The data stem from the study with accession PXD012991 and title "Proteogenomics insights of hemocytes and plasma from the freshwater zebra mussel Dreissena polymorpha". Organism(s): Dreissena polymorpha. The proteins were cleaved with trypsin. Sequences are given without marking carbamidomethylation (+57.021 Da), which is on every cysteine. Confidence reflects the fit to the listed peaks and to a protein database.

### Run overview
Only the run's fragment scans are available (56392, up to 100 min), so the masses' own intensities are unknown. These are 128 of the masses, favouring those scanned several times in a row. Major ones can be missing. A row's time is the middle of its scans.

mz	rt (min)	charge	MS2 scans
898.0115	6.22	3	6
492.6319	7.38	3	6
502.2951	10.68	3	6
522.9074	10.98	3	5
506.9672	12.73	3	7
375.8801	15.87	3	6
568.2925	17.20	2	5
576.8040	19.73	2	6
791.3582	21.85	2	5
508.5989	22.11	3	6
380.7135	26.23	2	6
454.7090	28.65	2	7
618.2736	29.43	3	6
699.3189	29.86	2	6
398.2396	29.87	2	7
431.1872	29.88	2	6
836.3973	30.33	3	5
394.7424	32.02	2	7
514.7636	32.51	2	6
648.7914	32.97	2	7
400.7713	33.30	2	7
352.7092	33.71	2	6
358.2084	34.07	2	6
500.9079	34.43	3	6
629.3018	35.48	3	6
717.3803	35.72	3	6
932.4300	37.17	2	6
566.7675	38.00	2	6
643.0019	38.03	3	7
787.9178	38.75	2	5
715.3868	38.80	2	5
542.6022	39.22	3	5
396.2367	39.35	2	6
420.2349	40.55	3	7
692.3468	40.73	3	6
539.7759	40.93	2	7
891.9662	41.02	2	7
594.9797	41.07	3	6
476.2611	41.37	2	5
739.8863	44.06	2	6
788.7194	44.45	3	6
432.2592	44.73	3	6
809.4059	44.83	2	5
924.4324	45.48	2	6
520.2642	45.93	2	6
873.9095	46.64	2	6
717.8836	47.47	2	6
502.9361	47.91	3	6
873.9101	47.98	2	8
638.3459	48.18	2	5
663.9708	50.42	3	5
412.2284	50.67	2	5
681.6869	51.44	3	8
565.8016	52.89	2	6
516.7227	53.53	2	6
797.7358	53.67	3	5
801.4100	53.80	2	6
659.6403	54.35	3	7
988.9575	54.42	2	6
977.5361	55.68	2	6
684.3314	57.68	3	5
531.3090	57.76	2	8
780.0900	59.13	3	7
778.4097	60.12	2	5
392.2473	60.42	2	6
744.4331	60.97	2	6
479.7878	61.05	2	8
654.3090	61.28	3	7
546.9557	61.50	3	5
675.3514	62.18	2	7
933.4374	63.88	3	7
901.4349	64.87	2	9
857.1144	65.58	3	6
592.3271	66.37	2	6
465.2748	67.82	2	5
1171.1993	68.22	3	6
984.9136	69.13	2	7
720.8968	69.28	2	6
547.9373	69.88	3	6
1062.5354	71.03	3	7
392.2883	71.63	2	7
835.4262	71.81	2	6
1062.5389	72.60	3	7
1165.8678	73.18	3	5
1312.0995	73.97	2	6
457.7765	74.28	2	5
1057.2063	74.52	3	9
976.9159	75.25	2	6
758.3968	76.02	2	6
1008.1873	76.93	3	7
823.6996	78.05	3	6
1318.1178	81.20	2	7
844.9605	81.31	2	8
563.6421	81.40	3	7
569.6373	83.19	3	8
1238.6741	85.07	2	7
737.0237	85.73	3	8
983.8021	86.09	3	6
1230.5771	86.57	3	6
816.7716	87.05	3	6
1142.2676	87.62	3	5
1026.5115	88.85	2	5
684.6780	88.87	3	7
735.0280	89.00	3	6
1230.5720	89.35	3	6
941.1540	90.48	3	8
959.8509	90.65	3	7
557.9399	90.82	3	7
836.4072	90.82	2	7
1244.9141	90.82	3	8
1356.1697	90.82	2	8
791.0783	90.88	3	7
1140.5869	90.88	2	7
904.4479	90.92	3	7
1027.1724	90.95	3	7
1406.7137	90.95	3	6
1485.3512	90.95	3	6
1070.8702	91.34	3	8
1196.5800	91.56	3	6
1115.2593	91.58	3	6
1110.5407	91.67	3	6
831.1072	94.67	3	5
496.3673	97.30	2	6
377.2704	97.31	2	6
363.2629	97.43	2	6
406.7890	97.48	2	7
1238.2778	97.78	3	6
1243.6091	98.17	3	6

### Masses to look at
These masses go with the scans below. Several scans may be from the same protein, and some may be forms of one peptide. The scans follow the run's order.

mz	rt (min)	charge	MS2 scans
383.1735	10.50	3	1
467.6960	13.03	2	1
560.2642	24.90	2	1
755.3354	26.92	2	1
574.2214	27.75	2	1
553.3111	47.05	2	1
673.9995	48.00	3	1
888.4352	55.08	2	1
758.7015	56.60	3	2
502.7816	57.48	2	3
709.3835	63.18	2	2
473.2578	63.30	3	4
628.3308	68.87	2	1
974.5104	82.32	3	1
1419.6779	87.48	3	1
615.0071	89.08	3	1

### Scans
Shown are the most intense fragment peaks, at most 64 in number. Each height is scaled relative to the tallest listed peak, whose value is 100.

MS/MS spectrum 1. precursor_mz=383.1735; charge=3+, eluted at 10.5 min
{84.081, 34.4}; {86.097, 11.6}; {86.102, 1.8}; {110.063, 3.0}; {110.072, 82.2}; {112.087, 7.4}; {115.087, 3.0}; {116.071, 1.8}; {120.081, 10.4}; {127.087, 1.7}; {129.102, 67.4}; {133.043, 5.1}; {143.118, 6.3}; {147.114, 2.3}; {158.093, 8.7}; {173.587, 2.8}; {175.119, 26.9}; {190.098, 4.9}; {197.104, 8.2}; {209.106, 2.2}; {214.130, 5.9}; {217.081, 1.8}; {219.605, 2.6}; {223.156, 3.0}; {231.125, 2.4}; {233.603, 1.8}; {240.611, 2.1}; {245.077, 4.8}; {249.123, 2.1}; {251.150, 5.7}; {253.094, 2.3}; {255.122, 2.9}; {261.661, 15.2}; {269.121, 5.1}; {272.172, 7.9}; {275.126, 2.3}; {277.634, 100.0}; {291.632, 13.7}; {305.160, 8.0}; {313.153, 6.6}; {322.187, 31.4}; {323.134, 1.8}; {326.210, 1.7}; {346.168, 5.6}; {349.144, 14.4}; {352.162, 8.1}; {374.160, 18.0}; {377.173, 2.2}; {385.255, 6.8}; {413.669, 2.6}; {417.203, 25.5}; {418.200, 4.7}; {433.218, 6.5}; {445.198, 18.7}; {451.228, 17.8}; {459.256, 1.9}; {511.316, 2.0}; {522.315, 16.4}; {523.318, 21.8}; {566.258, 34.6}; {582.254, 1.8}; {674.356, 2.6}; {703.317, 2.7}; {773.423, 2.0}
Assignment: GRCAHDEFR
Estimated probability: 0.99
Protein: Uncharacterized protein (DPMN_171593, A0A9D4E1G3)
Marked peaks: y1 +R (175.119); y2 +F (322.187); y3 +E (451.228); y4 +D (566.258); y5 +H (703.317); y5 2+ (352.162); b2 +GR (214.130); b3 +C (374.160); b4 +A (445.198); b5 +H (582.254); b5 2+ (291.632); b6 2+ +D (349.144); b7 2+ +E (413.669); y1-NH3 (158.093); y2-NH3 (305.160); y3-H2O (433.218); b2-NH3 (197.104); a3 (346.168); a4 (417.203); p-H2O 3+ (377.173); internal DE-CO (217.081); internal DE (245.077); internal HD (253.094); immonium H (110.072); immonium R-NH3 (112.087); immonium F (120.081); immonium C(cam) (133.043)

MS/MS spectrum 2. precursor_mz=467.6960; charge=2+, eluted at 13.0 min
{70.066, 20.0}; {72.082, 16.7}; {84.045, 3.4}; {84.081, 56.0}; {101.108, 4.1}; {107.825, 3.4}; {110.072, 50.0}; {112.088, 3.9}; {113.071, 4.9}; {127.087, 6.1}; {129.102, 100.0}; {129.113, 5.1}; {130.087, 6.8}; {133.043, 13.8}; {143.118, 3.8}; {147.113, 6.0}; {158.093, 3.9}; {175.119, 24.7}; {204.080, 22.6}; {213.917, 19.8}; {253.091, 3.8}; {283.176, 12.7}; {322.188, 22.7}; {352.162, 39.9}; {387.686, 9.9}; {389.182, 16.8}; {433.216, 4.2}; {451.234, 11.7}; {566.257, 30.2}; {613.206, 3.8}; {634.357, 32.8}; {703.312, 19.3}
Compared with scan 1, this peptide measures about 213.12 Da lighter. Shared peaks include that scan's y1, y2, y3, y4, y5 and y5 2+.
Assignment: CAHDEFR
Estimated probability: 0.99
Protein: Uncharacterized protein (DPMN_171593, A0A9D4E1G3)
Marked peaks: y1 +R (175.119); y2 +F (322.188); y3 +E (451.234); y4 +D (566.257); y5 +H (703.312); y5 2+ (352.162); y6 2+ +A (387.686); b5 (613.206); y1-NH3 (158.093); y3-H2O (433.216); a1 (133.043); a2 (204.080); internal HD (253.091); immonium E-H2O (84.045); immonium H (110.072); immonium R-NH3 (112.088); immonium R (129.113)

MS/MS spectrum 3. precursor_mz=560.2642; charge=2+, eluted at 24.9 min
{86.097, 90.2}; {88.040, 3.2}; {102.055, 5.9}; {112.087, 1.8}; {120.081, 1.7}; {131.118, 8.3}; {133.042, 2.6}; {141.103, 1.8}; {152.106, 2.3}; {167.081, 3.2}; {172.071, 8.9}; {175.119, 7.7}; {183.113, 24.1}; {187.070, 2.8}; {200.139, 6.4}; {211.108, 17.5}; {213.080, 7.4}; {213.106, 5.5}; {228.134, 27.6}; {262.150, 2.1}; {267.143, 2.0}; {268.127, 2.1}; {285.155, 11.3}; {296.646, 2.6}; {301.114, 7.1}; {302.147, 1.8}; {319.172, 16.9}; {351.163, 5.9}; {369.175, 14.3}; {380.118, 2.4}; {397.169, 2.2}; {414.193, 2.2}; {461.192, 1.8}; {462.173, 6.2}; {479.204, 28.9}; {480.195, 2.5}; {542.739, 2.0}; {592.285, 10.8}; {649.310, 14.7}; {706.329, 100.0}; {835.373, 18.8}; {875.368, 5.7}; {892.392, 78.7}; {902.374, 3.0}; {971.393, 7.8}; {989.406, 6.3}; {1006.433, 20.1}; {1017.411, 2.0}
Assignment: LNGEGGLCGSR
Estimated probability: 0.99
Protein: Uncharacterized protein (DPMN_171593, A0A9D4E1G3)
Marked peaks: y1 +R (175.119); y2 +S (262.150); y3 +G (319.172); y4 +C (479.204); y5 +L (592.285); y5 2+ (296.646); y6 +G (649.310); y7 +G (706.329); y8 +E (835.373); y9 +G (892.392); y10 +N (1006.433); b2 +LN (228.134); b3 +G (285.155); b4 +E (414.193); y3-NH3 (302.147); y4-H2O (461.192); y4-NH3 (462.173); y9-NH3 (875.368); y10-NH3 (989.406); b2-NH3 (211.108); b3-H2O (267.143); b3-NH3 (268.127); b4-NH3 (397.169); a2 (200.139); internal NG (172.071); internal GE (187.070); internal NGE (301.114); immonium L/I (86.097); immonium E (102.055); immonium R-NH3 (112.087); immonium C(cam) (133.042)

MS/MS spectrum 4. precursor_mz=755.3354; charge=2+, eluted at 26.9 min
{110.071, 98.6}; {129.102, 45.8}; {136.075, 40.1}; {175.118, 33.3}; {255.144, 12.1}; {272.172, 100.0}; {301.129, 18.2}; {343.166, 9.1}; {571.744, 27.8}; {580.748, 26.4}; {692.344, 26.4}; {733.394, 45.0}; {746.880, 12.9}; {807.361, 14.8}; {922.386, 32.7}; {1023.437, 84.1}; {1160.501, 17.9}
Assignment: VSYHTDDQYEPR
Estimated probability: 0.99
Protein: K Homology domain-containing protein (DPMN_139312, A0A9D4G8X1)
Marked peaks: y1 +R (175.118); y2 +P (272.172); y5 +QYE (692.344); y6 +D (807.361); y7 +D (922.386); y8 +T (1023.437); y9 +H (1160.501); y9 2+ (580.748); y2-NH3 (255.144); y9-H2O 2+ (571.744); internal YH (301.129); immonium H (110.071); immonium Y (136.075)

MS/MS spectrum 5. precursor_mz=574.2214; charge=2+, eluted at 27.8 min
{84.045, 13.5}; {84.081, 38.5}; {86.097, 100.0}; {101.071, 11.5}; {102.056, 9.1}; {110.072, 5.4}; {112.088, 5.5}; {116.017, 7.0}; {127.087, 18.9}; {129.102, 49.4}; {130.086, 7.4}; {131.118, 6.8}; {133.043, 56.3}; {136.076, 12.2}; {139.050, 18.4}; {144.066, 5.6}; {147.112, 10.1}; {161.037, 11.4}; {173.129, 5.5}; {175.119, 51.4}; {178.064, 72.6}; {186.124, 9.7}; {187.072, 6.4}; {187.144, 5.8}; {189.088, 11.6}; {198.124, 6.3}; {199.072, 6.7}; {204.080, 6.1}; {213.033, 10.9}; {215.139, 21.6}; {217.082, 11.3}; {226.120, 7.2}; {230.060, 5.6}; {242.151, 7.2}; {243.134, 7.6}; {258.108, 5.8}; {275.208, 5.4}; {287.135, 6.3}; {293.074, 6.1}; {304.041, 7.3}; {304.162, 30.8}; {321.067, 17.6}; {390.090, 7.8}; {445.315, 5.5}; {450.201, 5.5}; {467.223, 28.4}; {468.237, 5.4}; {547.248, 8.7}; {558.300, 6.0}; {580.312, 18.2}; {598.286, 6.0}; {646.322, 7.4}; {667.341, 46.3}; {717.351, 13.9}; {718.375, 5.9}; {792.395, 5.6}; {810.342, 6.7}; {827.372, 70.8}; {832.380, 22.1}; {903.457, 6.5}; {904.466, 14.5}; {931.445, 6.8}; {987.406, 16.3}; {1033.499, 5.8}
Assignment: CCCSLYER
Estimated probability: 0.99
Protein: Uncharacterized protein (DPMN_171593, A0A9D4E1G3)
Marked peaks: y1 +R (175.119); y2 +E (304.162); y3 +Y (467.223); y4 +L (580.312); y5 +S (667.341); y6 +C (827.372); y7 +C (987.406); b2 +CC (321.067); y2-NH3 (287.135); y3-NH3 (450.201); y6-NH3 (810.342); a1 (133.043); a2 (293.074); immonium E-H2O (84.045); immonium L/I (86.097); immonium E (102.056); immonium R-NH3 (112.088); immonium Y (136.076)

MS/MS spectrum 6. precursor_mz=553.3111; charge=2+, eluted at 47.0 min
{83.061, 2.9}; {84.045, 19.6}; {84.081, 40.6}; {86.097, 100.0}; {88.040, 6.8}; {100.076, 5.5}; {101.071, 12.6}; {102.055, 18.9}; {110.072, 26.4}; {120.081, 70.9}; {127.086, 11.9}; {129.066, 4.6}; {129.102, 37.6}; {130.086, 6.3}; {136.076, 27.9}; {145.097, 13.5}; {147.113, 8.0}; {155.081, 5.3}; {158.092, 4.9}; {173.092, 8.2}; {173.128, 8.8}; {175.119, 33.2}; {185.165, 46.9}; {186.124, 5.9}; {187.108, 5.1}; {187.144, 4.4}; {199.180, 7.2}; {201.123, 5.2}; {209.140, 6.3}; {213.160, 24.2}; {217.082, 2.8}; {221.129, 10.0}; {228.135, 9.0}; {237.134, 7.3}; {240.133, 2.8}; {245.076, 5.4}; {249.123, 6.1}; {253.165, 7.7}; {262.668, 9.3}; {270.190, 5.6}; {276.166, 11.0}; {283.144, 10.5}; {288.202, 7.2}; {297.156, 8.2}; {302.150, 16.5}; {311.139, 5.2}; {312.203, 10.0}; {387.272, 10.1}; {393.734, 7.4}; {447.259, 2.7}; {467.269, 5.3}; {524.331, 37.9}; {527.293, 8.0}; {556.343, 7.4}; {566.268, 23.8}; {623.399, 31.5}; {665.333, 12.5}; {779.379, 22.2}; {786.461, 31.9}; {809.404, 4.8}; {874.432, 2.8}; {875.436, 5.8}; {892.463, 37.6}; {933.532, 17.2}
Assignment: ATFYVHVLR
Estimated probability: 0.99
Protein: Coatomer subunit gamma (DPMN_129937, A0A9D4JYQ5)
Marked peaks: y1 +R (175.119); y2 +L (288.202); y3 +V (387.272); y4 +H (524.331); y4 2+ (262.668); y5 +V (623.399); y5 2+ (312.203); y6 +Y (786.461); y6 2+ (393.734); y7 +F (933.532); y7 2+ (467.269); b2 +AT (173.092); y1-NH3 (158.092); y2-H2O (270.190); b2-H2O (155.081); b3-H2O (302.150); a2 (145.097); internal VH-CO (209.140); internal TF-CO (221.129); internal VH (237.134); internal TF (249.123); internal FY-CO (283.144); internal FY (311.139); immonium L/I (86.097); immonium H (110.072); immonium F (120.081); immonium Y (136.076)
Further peaks fit a co-eluting peptide: VILNVGNGYR (2+), giving b2 (213.160); y5 (566.268); y6 (665.333); y7 (779.379); y8 (892.463)

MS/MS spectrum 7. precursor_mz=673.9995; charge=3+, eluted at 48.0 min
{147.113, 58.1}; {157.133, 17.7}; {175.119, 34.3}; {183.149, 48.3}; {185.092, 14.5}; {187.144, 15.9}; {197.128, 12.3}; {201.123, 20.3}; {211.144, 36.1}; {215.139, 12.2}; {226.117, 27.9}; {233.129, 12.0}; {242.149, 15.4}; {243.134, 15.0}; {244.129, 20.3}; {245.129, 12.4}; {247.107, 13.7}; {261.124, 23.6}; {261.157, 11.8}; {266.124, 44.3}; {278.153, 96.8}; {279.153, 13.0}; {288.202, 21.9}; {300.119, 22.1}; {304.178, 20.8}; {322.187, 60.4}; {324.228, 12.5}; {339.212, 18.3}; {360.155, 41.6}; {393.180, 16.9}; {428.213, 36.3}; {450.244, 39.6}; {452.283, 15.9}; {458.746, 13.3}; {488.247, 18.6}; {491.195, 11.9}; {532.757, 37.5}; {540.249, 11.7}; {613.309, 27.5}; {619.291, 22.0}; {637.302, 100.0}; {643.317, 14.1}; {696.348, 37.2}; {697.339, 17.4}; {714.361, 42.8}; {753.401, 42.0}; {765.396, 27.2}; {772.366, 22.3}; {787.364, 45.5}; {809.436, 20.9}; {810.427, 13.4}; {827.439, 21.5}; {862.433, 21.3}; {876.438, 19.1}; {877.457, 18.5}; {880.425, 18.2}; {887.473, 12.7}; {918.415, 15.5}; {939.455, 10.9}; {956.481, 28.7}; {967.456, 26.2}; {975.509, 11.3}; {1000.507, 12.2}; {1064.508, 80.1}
Assignment: ALHQYTLEPSDKPFDMK
Estimated probability: 0.99
Protein: Coatomer subunit gamma (DPMN_129937, A0A9D4JYQ5)
Marked peaks: y1 +K (147.113); y2 +M (278.153); y3 +D (393.180); y4 +F (540.249); y5 +P (637.302); y6 +K (765.396); y7 +D (880.425); y8 +S (967.456); y9 +P (1064.508); y9 2+ (532.757); b3 +ALH (322.187); b4 +Q (450.244); b5 +Y (613.309); b6 +T (714.361); b7 +L (827.439); b8 +E (956.481); y2-NH3 (261.124); y5-H2O (619.291); b3-H2O (304.178); b6-H2O (696.348); b7-H2O (809.436); b8-NH3 (939.455); a2 (157.133); internal PS (185.092); internal TL-CO (187.144); internal TL-H2O (197.128); internal TL (215.139); internal LE (243.134); internal DK (244.129); internal PF (245.129); internal HQ (266.124); internal PSD (300.119); internal PFD (360.155); internal PSDK (428.213); internal DKPF (488.247); internal PFDM (491.195)

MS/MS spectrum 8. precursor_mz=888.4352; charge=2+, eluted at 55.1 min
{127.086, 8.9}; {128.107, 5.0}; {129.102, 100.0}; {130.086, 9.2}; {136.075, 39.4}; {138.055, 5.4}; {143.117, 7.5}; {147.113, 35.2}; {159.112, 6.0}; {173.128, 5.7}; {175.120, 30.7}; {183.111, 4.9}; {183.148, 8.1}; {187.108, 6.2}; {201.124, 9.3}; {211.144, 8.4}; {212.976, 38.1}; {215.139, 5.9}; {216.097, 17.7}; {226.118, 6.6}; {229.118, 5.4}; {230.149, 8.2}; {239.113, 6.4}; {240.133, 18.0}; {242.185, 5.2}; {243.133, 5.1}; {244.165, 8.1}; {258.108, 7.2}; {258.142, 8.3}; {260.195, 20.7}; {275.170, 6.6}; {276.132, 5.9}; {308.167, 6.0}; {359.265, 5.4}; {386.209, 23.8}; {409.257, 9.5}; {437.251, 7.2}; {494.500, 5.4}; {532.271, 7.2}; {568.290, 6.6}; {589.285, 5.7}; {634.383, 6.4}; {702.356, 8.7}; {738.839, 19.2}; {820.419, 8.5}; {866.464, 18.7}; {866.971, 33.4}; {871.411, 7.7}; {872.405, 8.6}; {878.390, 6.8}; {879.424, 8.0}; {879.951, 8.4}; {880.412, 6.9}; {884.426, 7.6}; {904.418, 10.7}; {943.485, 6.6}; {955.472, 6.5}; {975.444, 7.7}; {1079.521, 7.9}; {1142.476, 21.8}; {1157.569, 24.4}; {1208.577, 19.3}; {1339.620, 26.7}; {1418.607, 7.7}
Assignment: VTVHMENTDDFQVLK
Estimated probability: 0.99
Protein: Coatomer subunit gamma (DPMN_129937, A0A9D4JYQ5)
Marked peaks: y1 +K (147.113); y2 +L (260.195); y3 +V (359.265); y5 +FQ (634.383); y9 (1079.521); y10 +E (1208.577); y11 +M (1339.620); y12 2+ +H (738.839); b2 +VT (201.124); b4 +VH (437.251); b5 +M (568.290); b10 (1142.476); y1-H2O (129.102); y1-NH3 (130.086); y2-H2O (242.185); b2-H2O (183.111); a2 (173.128); a4 (409.257); p-H2O 2+ (879.424)

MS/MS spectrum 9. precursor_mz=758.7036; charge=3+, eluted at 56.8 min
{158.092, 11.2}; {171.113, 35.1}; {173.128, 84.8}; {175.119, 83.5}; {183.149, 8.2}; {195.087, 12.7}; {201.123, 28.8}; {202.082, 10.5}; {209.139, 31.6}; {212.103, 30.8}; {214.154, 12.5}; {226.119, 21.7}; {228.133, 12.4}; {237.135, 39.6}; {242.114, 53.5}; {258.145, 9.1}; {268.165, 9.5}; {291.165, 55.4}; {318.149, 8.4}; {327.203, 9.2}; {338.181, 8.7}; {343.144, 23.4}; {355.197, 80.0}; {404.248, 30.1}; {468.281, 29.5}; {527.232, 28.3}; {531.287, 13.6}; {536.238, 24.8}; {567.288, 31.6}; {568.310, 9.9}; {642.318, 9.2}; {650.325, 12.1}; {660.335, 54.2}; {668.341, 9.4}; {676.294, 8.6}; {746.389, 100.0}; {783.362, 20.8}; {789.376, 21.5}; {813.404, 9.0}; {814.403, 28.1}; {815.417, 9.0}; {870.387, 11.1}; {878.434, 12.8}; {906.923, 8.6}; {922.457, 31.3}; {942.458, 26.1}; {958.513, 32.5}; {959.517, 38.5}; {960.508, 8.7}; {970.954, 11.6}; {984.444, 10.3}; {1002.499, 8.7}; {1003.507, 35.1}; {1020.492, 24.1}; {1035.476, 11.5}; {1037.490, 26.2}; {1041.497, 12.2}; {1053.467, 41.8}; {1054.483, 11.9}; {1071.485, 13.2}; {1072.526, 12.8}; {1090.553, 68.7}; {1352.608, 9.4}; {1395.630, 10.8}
Assignment: HVTGTATDSNSLSGSLPNMLGSK
Estimated probability: 0.99
Protein: WH1 domain-containing protein (DPMN_046283, A0A9D4I0E7)
Marked peaks: y3 +GSK (291.165); y4 +L (404.248); y7 +PNM (746.389); y10 +GSL (1003.507); y11 +S (1090.553); b2 +HV (237.135); b3 +T (338.181); b6 +GTA (567.288); b7 +T (668.341); b8 +D (783.362); b9 +S (870.387); b10 +N (984.444); b11 +S (1071.485); b11 2+ (536.238); b17 2+ (813.404); y11-H2O (1072.526); b7-H2O (650.325); b11-H2O (1053.467); b11-H2O 2+ (527.232); a2 (209.139); internal VTG (258.145); internal PNM (343.144); internal GSLP (355.197)
Further peaks fit a co-eluting peptide: AVVQYREEETM[Oxidation]YVEALGDR (3+), giving b2 (171.113); y1 (175.119); y5 (531.287); y6 (660.335); y8 (922.457); b11 (1352.608)

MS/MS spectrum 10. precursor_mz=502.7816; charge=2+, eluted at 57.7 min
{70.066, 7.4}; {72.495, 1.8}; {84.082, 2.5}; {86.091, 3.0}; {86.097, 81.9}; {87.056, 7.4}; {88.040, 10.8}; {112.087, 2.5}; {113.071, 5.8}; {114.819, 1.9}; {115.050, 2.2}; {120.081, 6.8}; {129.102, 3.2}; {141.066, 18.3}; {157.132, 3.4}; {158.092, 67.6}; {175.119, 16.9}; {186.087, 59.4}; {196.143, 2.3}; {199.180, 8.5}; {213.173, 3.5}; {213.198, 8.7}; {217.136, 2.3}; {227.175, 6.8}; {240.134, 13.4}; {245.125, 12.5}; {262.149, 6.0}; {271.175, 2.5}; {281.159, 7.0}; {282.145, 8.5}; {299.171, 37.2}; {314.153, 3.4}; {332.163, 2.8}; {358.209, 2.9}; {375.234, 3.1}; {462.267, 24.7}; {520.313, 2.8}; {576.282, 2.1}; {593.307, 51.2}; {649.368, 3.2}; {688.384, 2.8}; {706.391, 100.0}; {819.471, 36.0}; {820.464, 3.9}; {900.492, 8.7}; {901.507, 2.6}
Assignment: NAILMSLSR
Estimated probability: 0.99
Protein: Uncharacterized protein (DPMN_171593, A0A9D4E1G3)
Marked peaks: y1 +R (175.119); y2 +S (262.149); y3 +L (375.234); y4 +S (462.267); y5 +M (593.307); y6 +L (706.391); y7 +I (819.471); b2 +NA (186.087); b3 +I (299.171); y2-NH3 (245.125); y3-NH3 (358.209); y5-NH3 (576.282); y6-H2O (688.384); b3-H2O (281.159); b3-NH3 (282.145); a1 (87.056); a2 (158.092); a3 (271.175); internal IL-CO (199.180); internal IL (227.175); internal LMS-H2O (314.153); internal LMS (332.163); immonium L/I (86.097); immonium R-NH3 (112.087)

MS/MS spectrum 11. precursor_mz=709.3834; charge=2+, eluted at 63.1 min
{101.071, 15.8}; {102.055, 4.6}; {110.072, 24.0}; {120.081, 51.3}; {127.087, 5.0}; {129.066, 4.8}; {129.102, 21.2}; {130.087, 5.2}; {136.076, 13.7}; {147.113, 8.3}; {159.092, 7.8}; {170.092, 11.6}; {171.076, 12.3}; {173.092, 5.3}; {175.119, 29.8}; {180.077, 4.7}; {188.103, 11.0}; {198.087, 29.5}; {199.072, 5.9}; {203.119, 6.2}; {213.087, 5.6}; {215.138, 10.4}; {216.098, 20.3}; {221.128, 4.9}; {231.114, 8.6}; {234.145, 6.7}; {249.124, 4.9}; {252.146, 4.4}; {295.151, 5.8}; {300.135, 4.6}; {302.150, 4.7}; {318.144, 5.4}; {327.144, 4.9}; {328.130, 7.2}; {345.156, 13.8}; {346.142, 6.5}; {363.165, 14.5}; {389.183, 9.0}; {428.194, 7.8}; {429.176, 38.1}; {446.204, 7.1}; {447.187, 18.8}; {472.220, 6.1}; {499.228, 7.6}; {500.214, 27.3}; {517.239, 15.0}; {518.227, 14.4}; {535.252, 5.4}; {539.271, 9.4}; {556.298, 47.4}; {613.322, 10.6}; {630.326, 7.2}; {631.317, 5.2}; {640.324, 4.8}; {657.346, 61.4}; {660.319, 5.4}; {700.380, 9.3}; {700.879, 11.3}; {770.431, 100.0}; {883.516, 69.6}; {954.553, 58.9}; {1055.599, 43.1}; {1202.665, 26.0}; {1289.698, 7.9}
Assignment: QSFTAIITPFHR
Estimated probability: 0.99
Protein: Uncharacterized protein (DPMN_171593, A0A9D4E1G3)
Marked peaks: y1 +R (175.119); y4 +PFH (556.298); y5 +T (657.346); y6 +I (770.431); y7 +I (883.516); y8 +A (954.553); y9 +T (1055.599); y10 +F (1202.665); y11 +S (1289.698); b2 +QS (216.098); b3 +F (363.165); b5 +TA (535.252); y2-NH3 (295.151); y4-NH3 (539.271); y5-NH3 (640.324); b2-H2O (198.087); b2-NH3 (199.072); b3-H2O (345.156); b3-NH3 (346.142); b4-H2O (446.204); b4-NH3 (447.187); b5-H2O (517.239); b5-NH3 (518.227); b6-H2O (630.326); b11-H2O 2+ (613.322); a1 (101.071); a2 (188.103); p-H2O 2+ (700.380); internal TA (173.092); internal IT (215.138); internal FT-CO (221.128); internal FT-H2O (231.114); internal FT (249.124); immonium H (110.072); immonium F (120.081); p-H2O 2+ isotope (700.879)

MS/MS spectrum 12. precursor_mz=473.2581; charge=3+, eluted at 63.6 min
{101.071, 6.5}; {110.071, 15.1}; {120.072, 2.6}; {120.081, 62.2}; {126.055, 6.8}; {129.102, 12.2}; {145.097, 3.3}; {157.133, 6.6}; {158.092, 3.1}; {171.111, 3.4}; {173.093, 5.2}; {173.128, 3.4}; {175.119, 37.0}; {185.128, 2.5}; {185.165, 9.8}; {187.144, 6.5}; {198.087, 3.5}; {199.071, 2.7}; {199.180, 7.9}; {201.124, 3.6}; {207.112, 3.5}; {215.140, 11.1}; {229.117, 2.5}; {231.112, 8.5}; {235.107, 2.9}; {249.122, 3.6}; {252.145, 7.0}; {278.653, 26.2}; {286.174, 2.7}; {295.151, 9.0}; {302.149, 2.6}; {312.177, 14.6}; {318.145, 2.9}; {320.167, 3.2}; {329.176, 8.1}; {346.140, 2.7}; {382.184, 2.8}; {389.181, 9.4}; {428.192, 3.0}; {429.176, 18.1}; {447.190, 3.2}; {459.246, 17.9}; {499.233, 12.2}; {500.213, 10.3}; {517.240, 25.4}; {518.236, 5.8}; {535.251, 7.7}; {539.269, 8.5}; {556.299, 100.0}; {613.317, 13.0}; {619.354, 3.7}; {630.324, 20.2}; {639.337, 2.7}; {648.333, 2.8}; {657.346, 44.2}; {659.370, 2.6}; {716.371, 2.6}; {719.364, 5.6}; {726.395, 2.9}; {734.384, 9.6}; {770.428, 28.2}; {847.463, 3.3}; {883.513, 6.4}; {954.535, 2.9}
The same neutral mass as scan 11, in a different charge state and at about the same time. Recurring here: that scan's b5, y1, y4, y5, y6 and y7.
Assignment: QSFTAIITPFHR
Estimated probability: 0.99
Protein: Uncharacterized protein (DPMN_171593, A0A9D4E1G3)
Marked peaks: y1 +R (175.119); y2 +H (312.177); y3 +F (459.246); y4 +P (556.299); y4 2+ (278.653); y5 +T (657.346); y5 2+ (329.176); y6 +I (770.428); y7 +I (883.513); b5 (535.251); b6 +I (648.333); y1-NH3 (158.092); y2-NH3 (295.151); y4-NH3 (539.269); y5-H2O (639.337); b2-H2O (198.087); b2-NH3 (199.071); b3-NH3 (346.140); b4-NH3 (447.190); b5-H2O (517.240); b6-H2O (630.324); b11-H2O 2+ (613.317); a1 (101.071); internal TA-CO (145.097); internal AI-CO (157.133); internal TA (173.093); internal AI (185.128); internal IT-CO (187.144); internal SF-CO (207.112); internal IT (215.140); internal FT-H2O (231.112); internal SF (235.107); internal FT (249.122); internal TAI (286.174); internal PFH (382.184); immonium H (110.071); immonium F (120.081)

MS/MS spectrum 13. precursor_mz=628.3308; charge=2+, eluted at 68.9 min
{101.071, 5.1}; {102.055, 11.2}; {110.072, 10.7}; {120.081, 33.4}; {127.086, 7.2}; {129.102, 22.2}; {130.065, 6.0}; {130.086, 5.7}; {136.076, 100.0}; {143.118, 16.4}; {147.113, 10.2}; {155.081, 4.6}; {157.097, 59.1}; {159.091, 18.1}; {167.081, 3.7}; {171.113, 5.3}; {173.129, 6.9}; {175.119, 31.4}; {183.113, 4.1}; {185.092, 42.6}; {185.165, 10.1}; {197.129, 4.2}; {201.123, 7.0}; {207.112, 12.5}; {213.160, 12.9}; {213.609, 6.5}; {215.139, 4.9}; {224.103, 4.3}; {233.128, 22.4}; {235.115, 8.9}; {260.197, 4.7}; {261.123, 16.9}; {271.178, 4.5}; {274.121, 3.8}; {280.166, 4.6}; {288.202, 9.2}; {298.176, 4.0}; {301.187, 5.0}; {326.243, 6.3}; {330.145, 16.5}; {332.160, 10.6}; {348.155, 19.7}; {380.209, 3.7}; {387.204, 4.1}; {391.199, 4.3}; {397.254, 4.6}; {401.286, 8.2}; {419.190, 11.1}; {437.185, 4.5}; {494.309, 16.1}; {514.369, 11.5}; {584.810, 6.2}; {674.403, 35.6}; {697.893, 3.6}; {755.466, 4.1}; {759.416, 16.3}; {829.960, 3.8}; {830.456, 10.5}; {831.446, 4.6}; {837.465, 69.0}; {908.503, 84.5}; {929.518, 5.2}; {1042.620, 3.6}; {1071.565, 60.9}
Assignment: SPYAYCLLIR
Estimated probability: 0.99
Protein: Coatomer subunit gamma (DPMN_129937, A0A9D4JYQ5)
Marked peaks: y1 +R (175.119); y2 +I (288.202); y3 +L (401.286); y4 +L (514.369); y5 +C (674.403); y6 +Y (837.465); y7 +A (908.503); y8 +Y (1071.565); y9 2+ +P (584.810); b2 +SP (185.092); b3 +Y (348.155); b4 +A (419.190); y2-NH3 (271.178); b2-H2O (167.081); b3-H2O (330.145); a2 (157.097); a4 (391.199); internal PY-CO (233.128); internal PY (261.123); internal CL (274.121); internal PYA (332.160); internal CLL (387.204); internal YCL (437.185); immonium Y (136.076)

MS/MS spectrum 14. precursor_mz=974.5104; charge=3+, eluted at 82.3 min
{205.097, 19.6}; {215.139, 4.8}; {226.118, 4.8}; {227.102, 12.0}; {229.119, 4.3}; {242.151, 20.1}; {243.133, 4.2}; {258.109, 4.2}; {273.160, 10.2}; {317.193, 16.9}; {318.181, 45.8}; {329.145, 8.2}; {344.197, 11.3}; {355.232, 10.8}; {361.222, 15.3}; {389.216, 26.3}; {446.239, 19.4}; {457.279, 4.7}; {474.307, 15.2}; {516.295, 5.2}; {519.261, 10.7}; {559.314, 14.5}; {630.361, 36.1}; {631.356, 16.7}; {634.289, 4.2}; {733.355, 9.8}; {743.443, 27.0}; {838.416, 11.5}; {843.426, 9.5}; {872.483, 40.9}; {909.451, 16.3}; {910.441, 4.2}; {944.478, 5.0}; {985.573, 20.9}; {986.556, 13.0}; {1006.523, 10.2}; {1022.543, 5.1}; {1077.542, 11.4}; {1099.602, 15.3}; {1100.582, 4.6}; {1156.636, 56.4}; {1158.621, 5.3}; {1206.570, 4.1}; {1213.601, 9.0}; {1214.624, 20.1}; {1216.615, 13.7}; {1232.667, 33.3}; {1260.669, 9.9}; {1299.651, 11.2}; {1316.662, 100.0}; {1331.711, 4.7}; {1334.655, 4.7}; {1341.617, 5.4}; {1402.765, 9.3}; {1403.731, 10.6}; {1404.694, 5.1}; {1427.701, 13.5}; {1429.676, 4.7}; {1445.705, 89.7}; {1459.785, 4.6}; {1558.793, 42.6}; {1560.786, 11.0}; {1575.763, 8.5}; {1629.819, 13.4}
Assignment: VASSRQDVYAEQLAGIPEFANLGPLFK selected as M+1
Estimated probability: 0.50
Lower-ranked matches: none of these (confidence 0.50)
Protein: Coatomer subunit gamma (DPMN_129937, A0A9D4JYQ5), if the peptide is right
Marked peaks: y11 (1232.667); y13 +GI (1402.765); b8 (843.426); b10 +YA (1077.542); b11 +E (1206.570); b12 +Q (1334.655); b15 +LAG (1575.763); y10-H2O 2+ (559.314)

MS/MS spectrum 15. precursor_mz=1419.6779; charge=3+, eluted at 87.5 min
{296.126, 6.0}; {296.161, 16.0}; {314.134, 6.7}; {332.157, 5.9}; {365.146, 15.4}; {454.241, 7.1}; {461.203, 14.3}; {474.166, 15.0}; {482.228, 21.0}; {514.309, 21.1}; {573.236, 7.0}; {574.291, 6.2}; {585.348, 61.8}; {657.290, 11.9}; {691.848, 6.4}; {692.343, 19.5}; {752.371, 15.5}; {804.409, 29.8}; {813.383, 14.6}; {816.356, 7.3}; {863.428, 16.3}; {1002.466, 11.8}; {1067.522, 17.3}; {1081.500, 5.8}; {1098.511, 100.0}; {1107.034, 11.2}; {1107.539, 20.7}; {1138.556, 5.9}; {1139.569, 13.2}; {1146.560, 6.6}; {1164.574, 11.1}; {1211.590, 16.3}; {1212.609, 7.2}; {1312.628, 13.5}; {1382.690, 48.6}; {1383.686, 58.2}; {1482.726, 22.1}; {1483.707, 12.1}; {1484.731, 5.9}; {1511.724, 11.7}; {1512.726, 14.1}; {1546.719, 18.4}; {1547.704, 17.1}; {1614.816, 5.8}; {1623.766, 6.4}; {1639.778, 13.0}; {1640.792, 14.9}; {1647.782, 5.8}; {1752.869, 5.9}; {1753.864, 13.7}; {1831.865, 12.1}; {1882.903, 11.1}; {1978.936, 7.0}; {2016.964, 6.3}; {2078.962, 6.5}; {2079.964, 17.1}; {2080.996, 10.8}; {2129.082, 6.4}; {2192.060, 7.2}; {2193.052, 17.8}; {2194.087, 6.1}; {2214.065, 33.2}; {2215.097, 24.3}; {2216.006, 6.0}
Assignment: ETTCVSGVESAAYSNYMLVITFN[Deamidated]AVSM[Oxidation]TLPTSGVCNHAR selected as M+2
Estimated probability: 0.85
Lower-ranked matches: none of these (confidence 0.15)
Protein: Uncharacterized protein (DPMN_171593, A0A9D4E1G3)
Marked peaks: y5 (657.290); y7 +GV (813.383); y10 +PTS (1098.511); y11 +L (1211.590); y12 +T (1312.628); y14 +SM[Oxidation] (1546.719); y17 +N[Deamidated]AV (1831.865); y18 +F (1978.936); y19 +T (2079.964); y20 +I (2193.052); y21 2+ +V (1146.560); y10-NH3 (1081.500); y14-CH4SO (1482.726); b3-H2O (314.134); b4-H2O (474.166); b5-H2O (573.236); b8-H2O (816.356); internal YSN (365.146)

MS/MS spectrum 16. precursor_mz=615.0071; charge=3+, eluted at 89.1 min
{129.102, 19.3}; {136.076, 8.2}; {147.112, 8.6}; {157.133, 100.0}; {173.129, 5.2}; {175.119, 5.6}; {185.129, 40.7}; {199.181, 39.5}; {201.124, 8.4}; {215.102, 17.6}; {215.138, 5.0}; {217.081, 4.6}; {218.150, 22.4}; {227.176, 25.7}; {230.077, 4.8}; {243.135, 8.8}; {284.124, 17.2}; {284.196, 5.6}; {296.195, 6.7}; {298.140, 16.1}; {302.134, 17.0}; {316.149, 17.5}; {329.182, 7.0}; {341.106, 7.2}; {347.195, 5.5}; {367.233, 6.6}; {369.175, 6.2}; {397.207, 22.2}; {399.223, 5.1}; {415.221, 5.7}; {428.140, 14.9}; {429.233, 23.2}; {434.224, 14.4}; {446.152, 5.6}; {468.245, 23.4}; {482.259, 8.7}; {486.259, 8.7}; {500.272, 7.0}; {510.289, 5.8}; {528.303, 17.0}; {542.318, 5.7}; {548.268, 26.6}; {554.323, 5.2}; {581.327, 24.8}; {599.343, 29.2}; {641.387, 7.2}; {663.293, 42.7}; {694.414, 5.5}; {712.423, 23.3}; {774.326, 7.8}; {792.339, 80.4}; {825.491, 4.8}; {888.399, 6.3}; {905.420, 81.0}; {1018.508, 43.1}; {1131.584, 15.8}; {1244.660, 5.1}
Assignment: AIVDSIIIIIEDNSEAK
Estimated probability: 0.99
Protein: Coatomer subunit gamma (DPMN_129937, A0A9D4JYQ5)
Marked peaks: y1 +K (147.112); y2 +A (218.150); y3 +E (347.195); y4 +S (434.224); y5 +N (548.268); y6 +D (663.293); y7 +E (792.339); y8 +I (905.420); y9 +I (1018.508); y10 +I (1131.584); y11 +I (1244.660); b2 +AI (185.129); b3 +V (284.196); b4 +D (399.223); b5 +S (486.259); b6 +I (599.343); b7 +I (712.423); y1-H2O (129.102); y2-NH3 (201.124); y3-H2O (329.182); y7-H2O (774.326); y8-NH3 (888.399); b5-H2O (468.245); b6-H2O (581.327); b7-H2O (694.414); a2 (157.133); internal II-CO (199.181); internal VD (215.102); internal IE-CO (215.138); internal SE (217.081); internal II (227.176); internal DN (230.077); internal IE (243.135); internal VDS-H2O (284.124); internal DSI-H2O (298.140); internal VDS (302.134); internal DSI (316.149); internal IVDS (415.221); internal DSII (429.233); internal EDNS (446.152)

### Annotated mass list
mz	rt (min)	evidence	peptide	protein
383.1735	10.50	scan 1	GRCAHDEFR	Uncharacterized protein (A0A9D4E1G3)
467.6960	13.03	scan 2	CAHDEFR	Uncharacterized protein (A0A9D4E1G3)
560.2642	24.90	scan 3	LNGEGGLCGSR	Uncharacterized protein (A0A9D4E1G3)
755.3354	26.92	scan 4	VSYHTDDQYEPR	K Homology domain-containing protein (A0A9D4G8X1)
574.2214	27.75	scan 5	CCCSLYER	Uncharacterized protein (A0A9D4E1G3)
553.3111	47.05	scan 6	ATFYVHVLR	Coatomer subunit gamma (A0A9D4JYQ5)
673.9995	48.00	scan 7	ALHQYTLEPSDKPFDMK	Coatomer subunit gamma (A0A9D4JYQ5)
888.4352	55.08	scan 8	VTVHMENTDDFQVLK	Coatomer subunit gamma (A0A9D4JYQ5)
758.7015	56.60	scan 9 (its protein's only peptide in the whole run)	HVTGTATDSNSLSGSLPNMLGSK	WH1 domain-containing protein (A0A9D4I0E7) (rests on one peptide)
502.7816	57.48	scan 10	NAILMSLSR	Uncharacterized protein (A0A9D4E1G3)
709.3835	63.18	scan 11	QSFTAIITPFHR	Uncharacterized protein (A0A9D4E1G3)
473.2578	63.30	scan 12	QSFTAIITPFHR	Uncharacterized protein (A0A9D4E1G3)
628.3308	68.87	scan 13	SPYAYCLLIR	Coatomer subunit gamma (A0A9D4JYQ5)
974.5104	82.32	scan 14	VASSRQDVYAEQLAGIPEFANLGPLFK selected as M+1 (only a guess)	Coatomer subunit gamma (A0A9D4JYQ5), if the peptide is right
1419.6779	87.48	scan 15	ETTCVSGVESAAYSNYMLVITFN[Deamidated]AVSM[Oxidation]TLPTSGVCNHAR selected as M+2	Uncharacterized protein (A0A9D4E1G3)
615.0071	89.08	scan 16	AIVDSIIIIIEDNSEAK	Coatomer subunit gamma (A0A9D4JYQ5)

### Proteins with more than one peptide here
- Scans 1, 2, 3, 5, 10, 11, 12 and 15: 7 peptides of Uncharacterized protein (DPMN_171593, A0A9D4E1G3). These scans cover residues 87-95, 102-140, 155-165, 192-212 and 272-279 of its 280 residues.
- Scans 6, 7, 8, 13 and 16: 5 peptides of Coatomer subunit gamma (DPMN_129937, A0A9D4JYQ5). These scans cover residues 173-182, 364-380, 476-484, 509-525 and 631-645 of its 828 residues. Scan 14 may belong here too.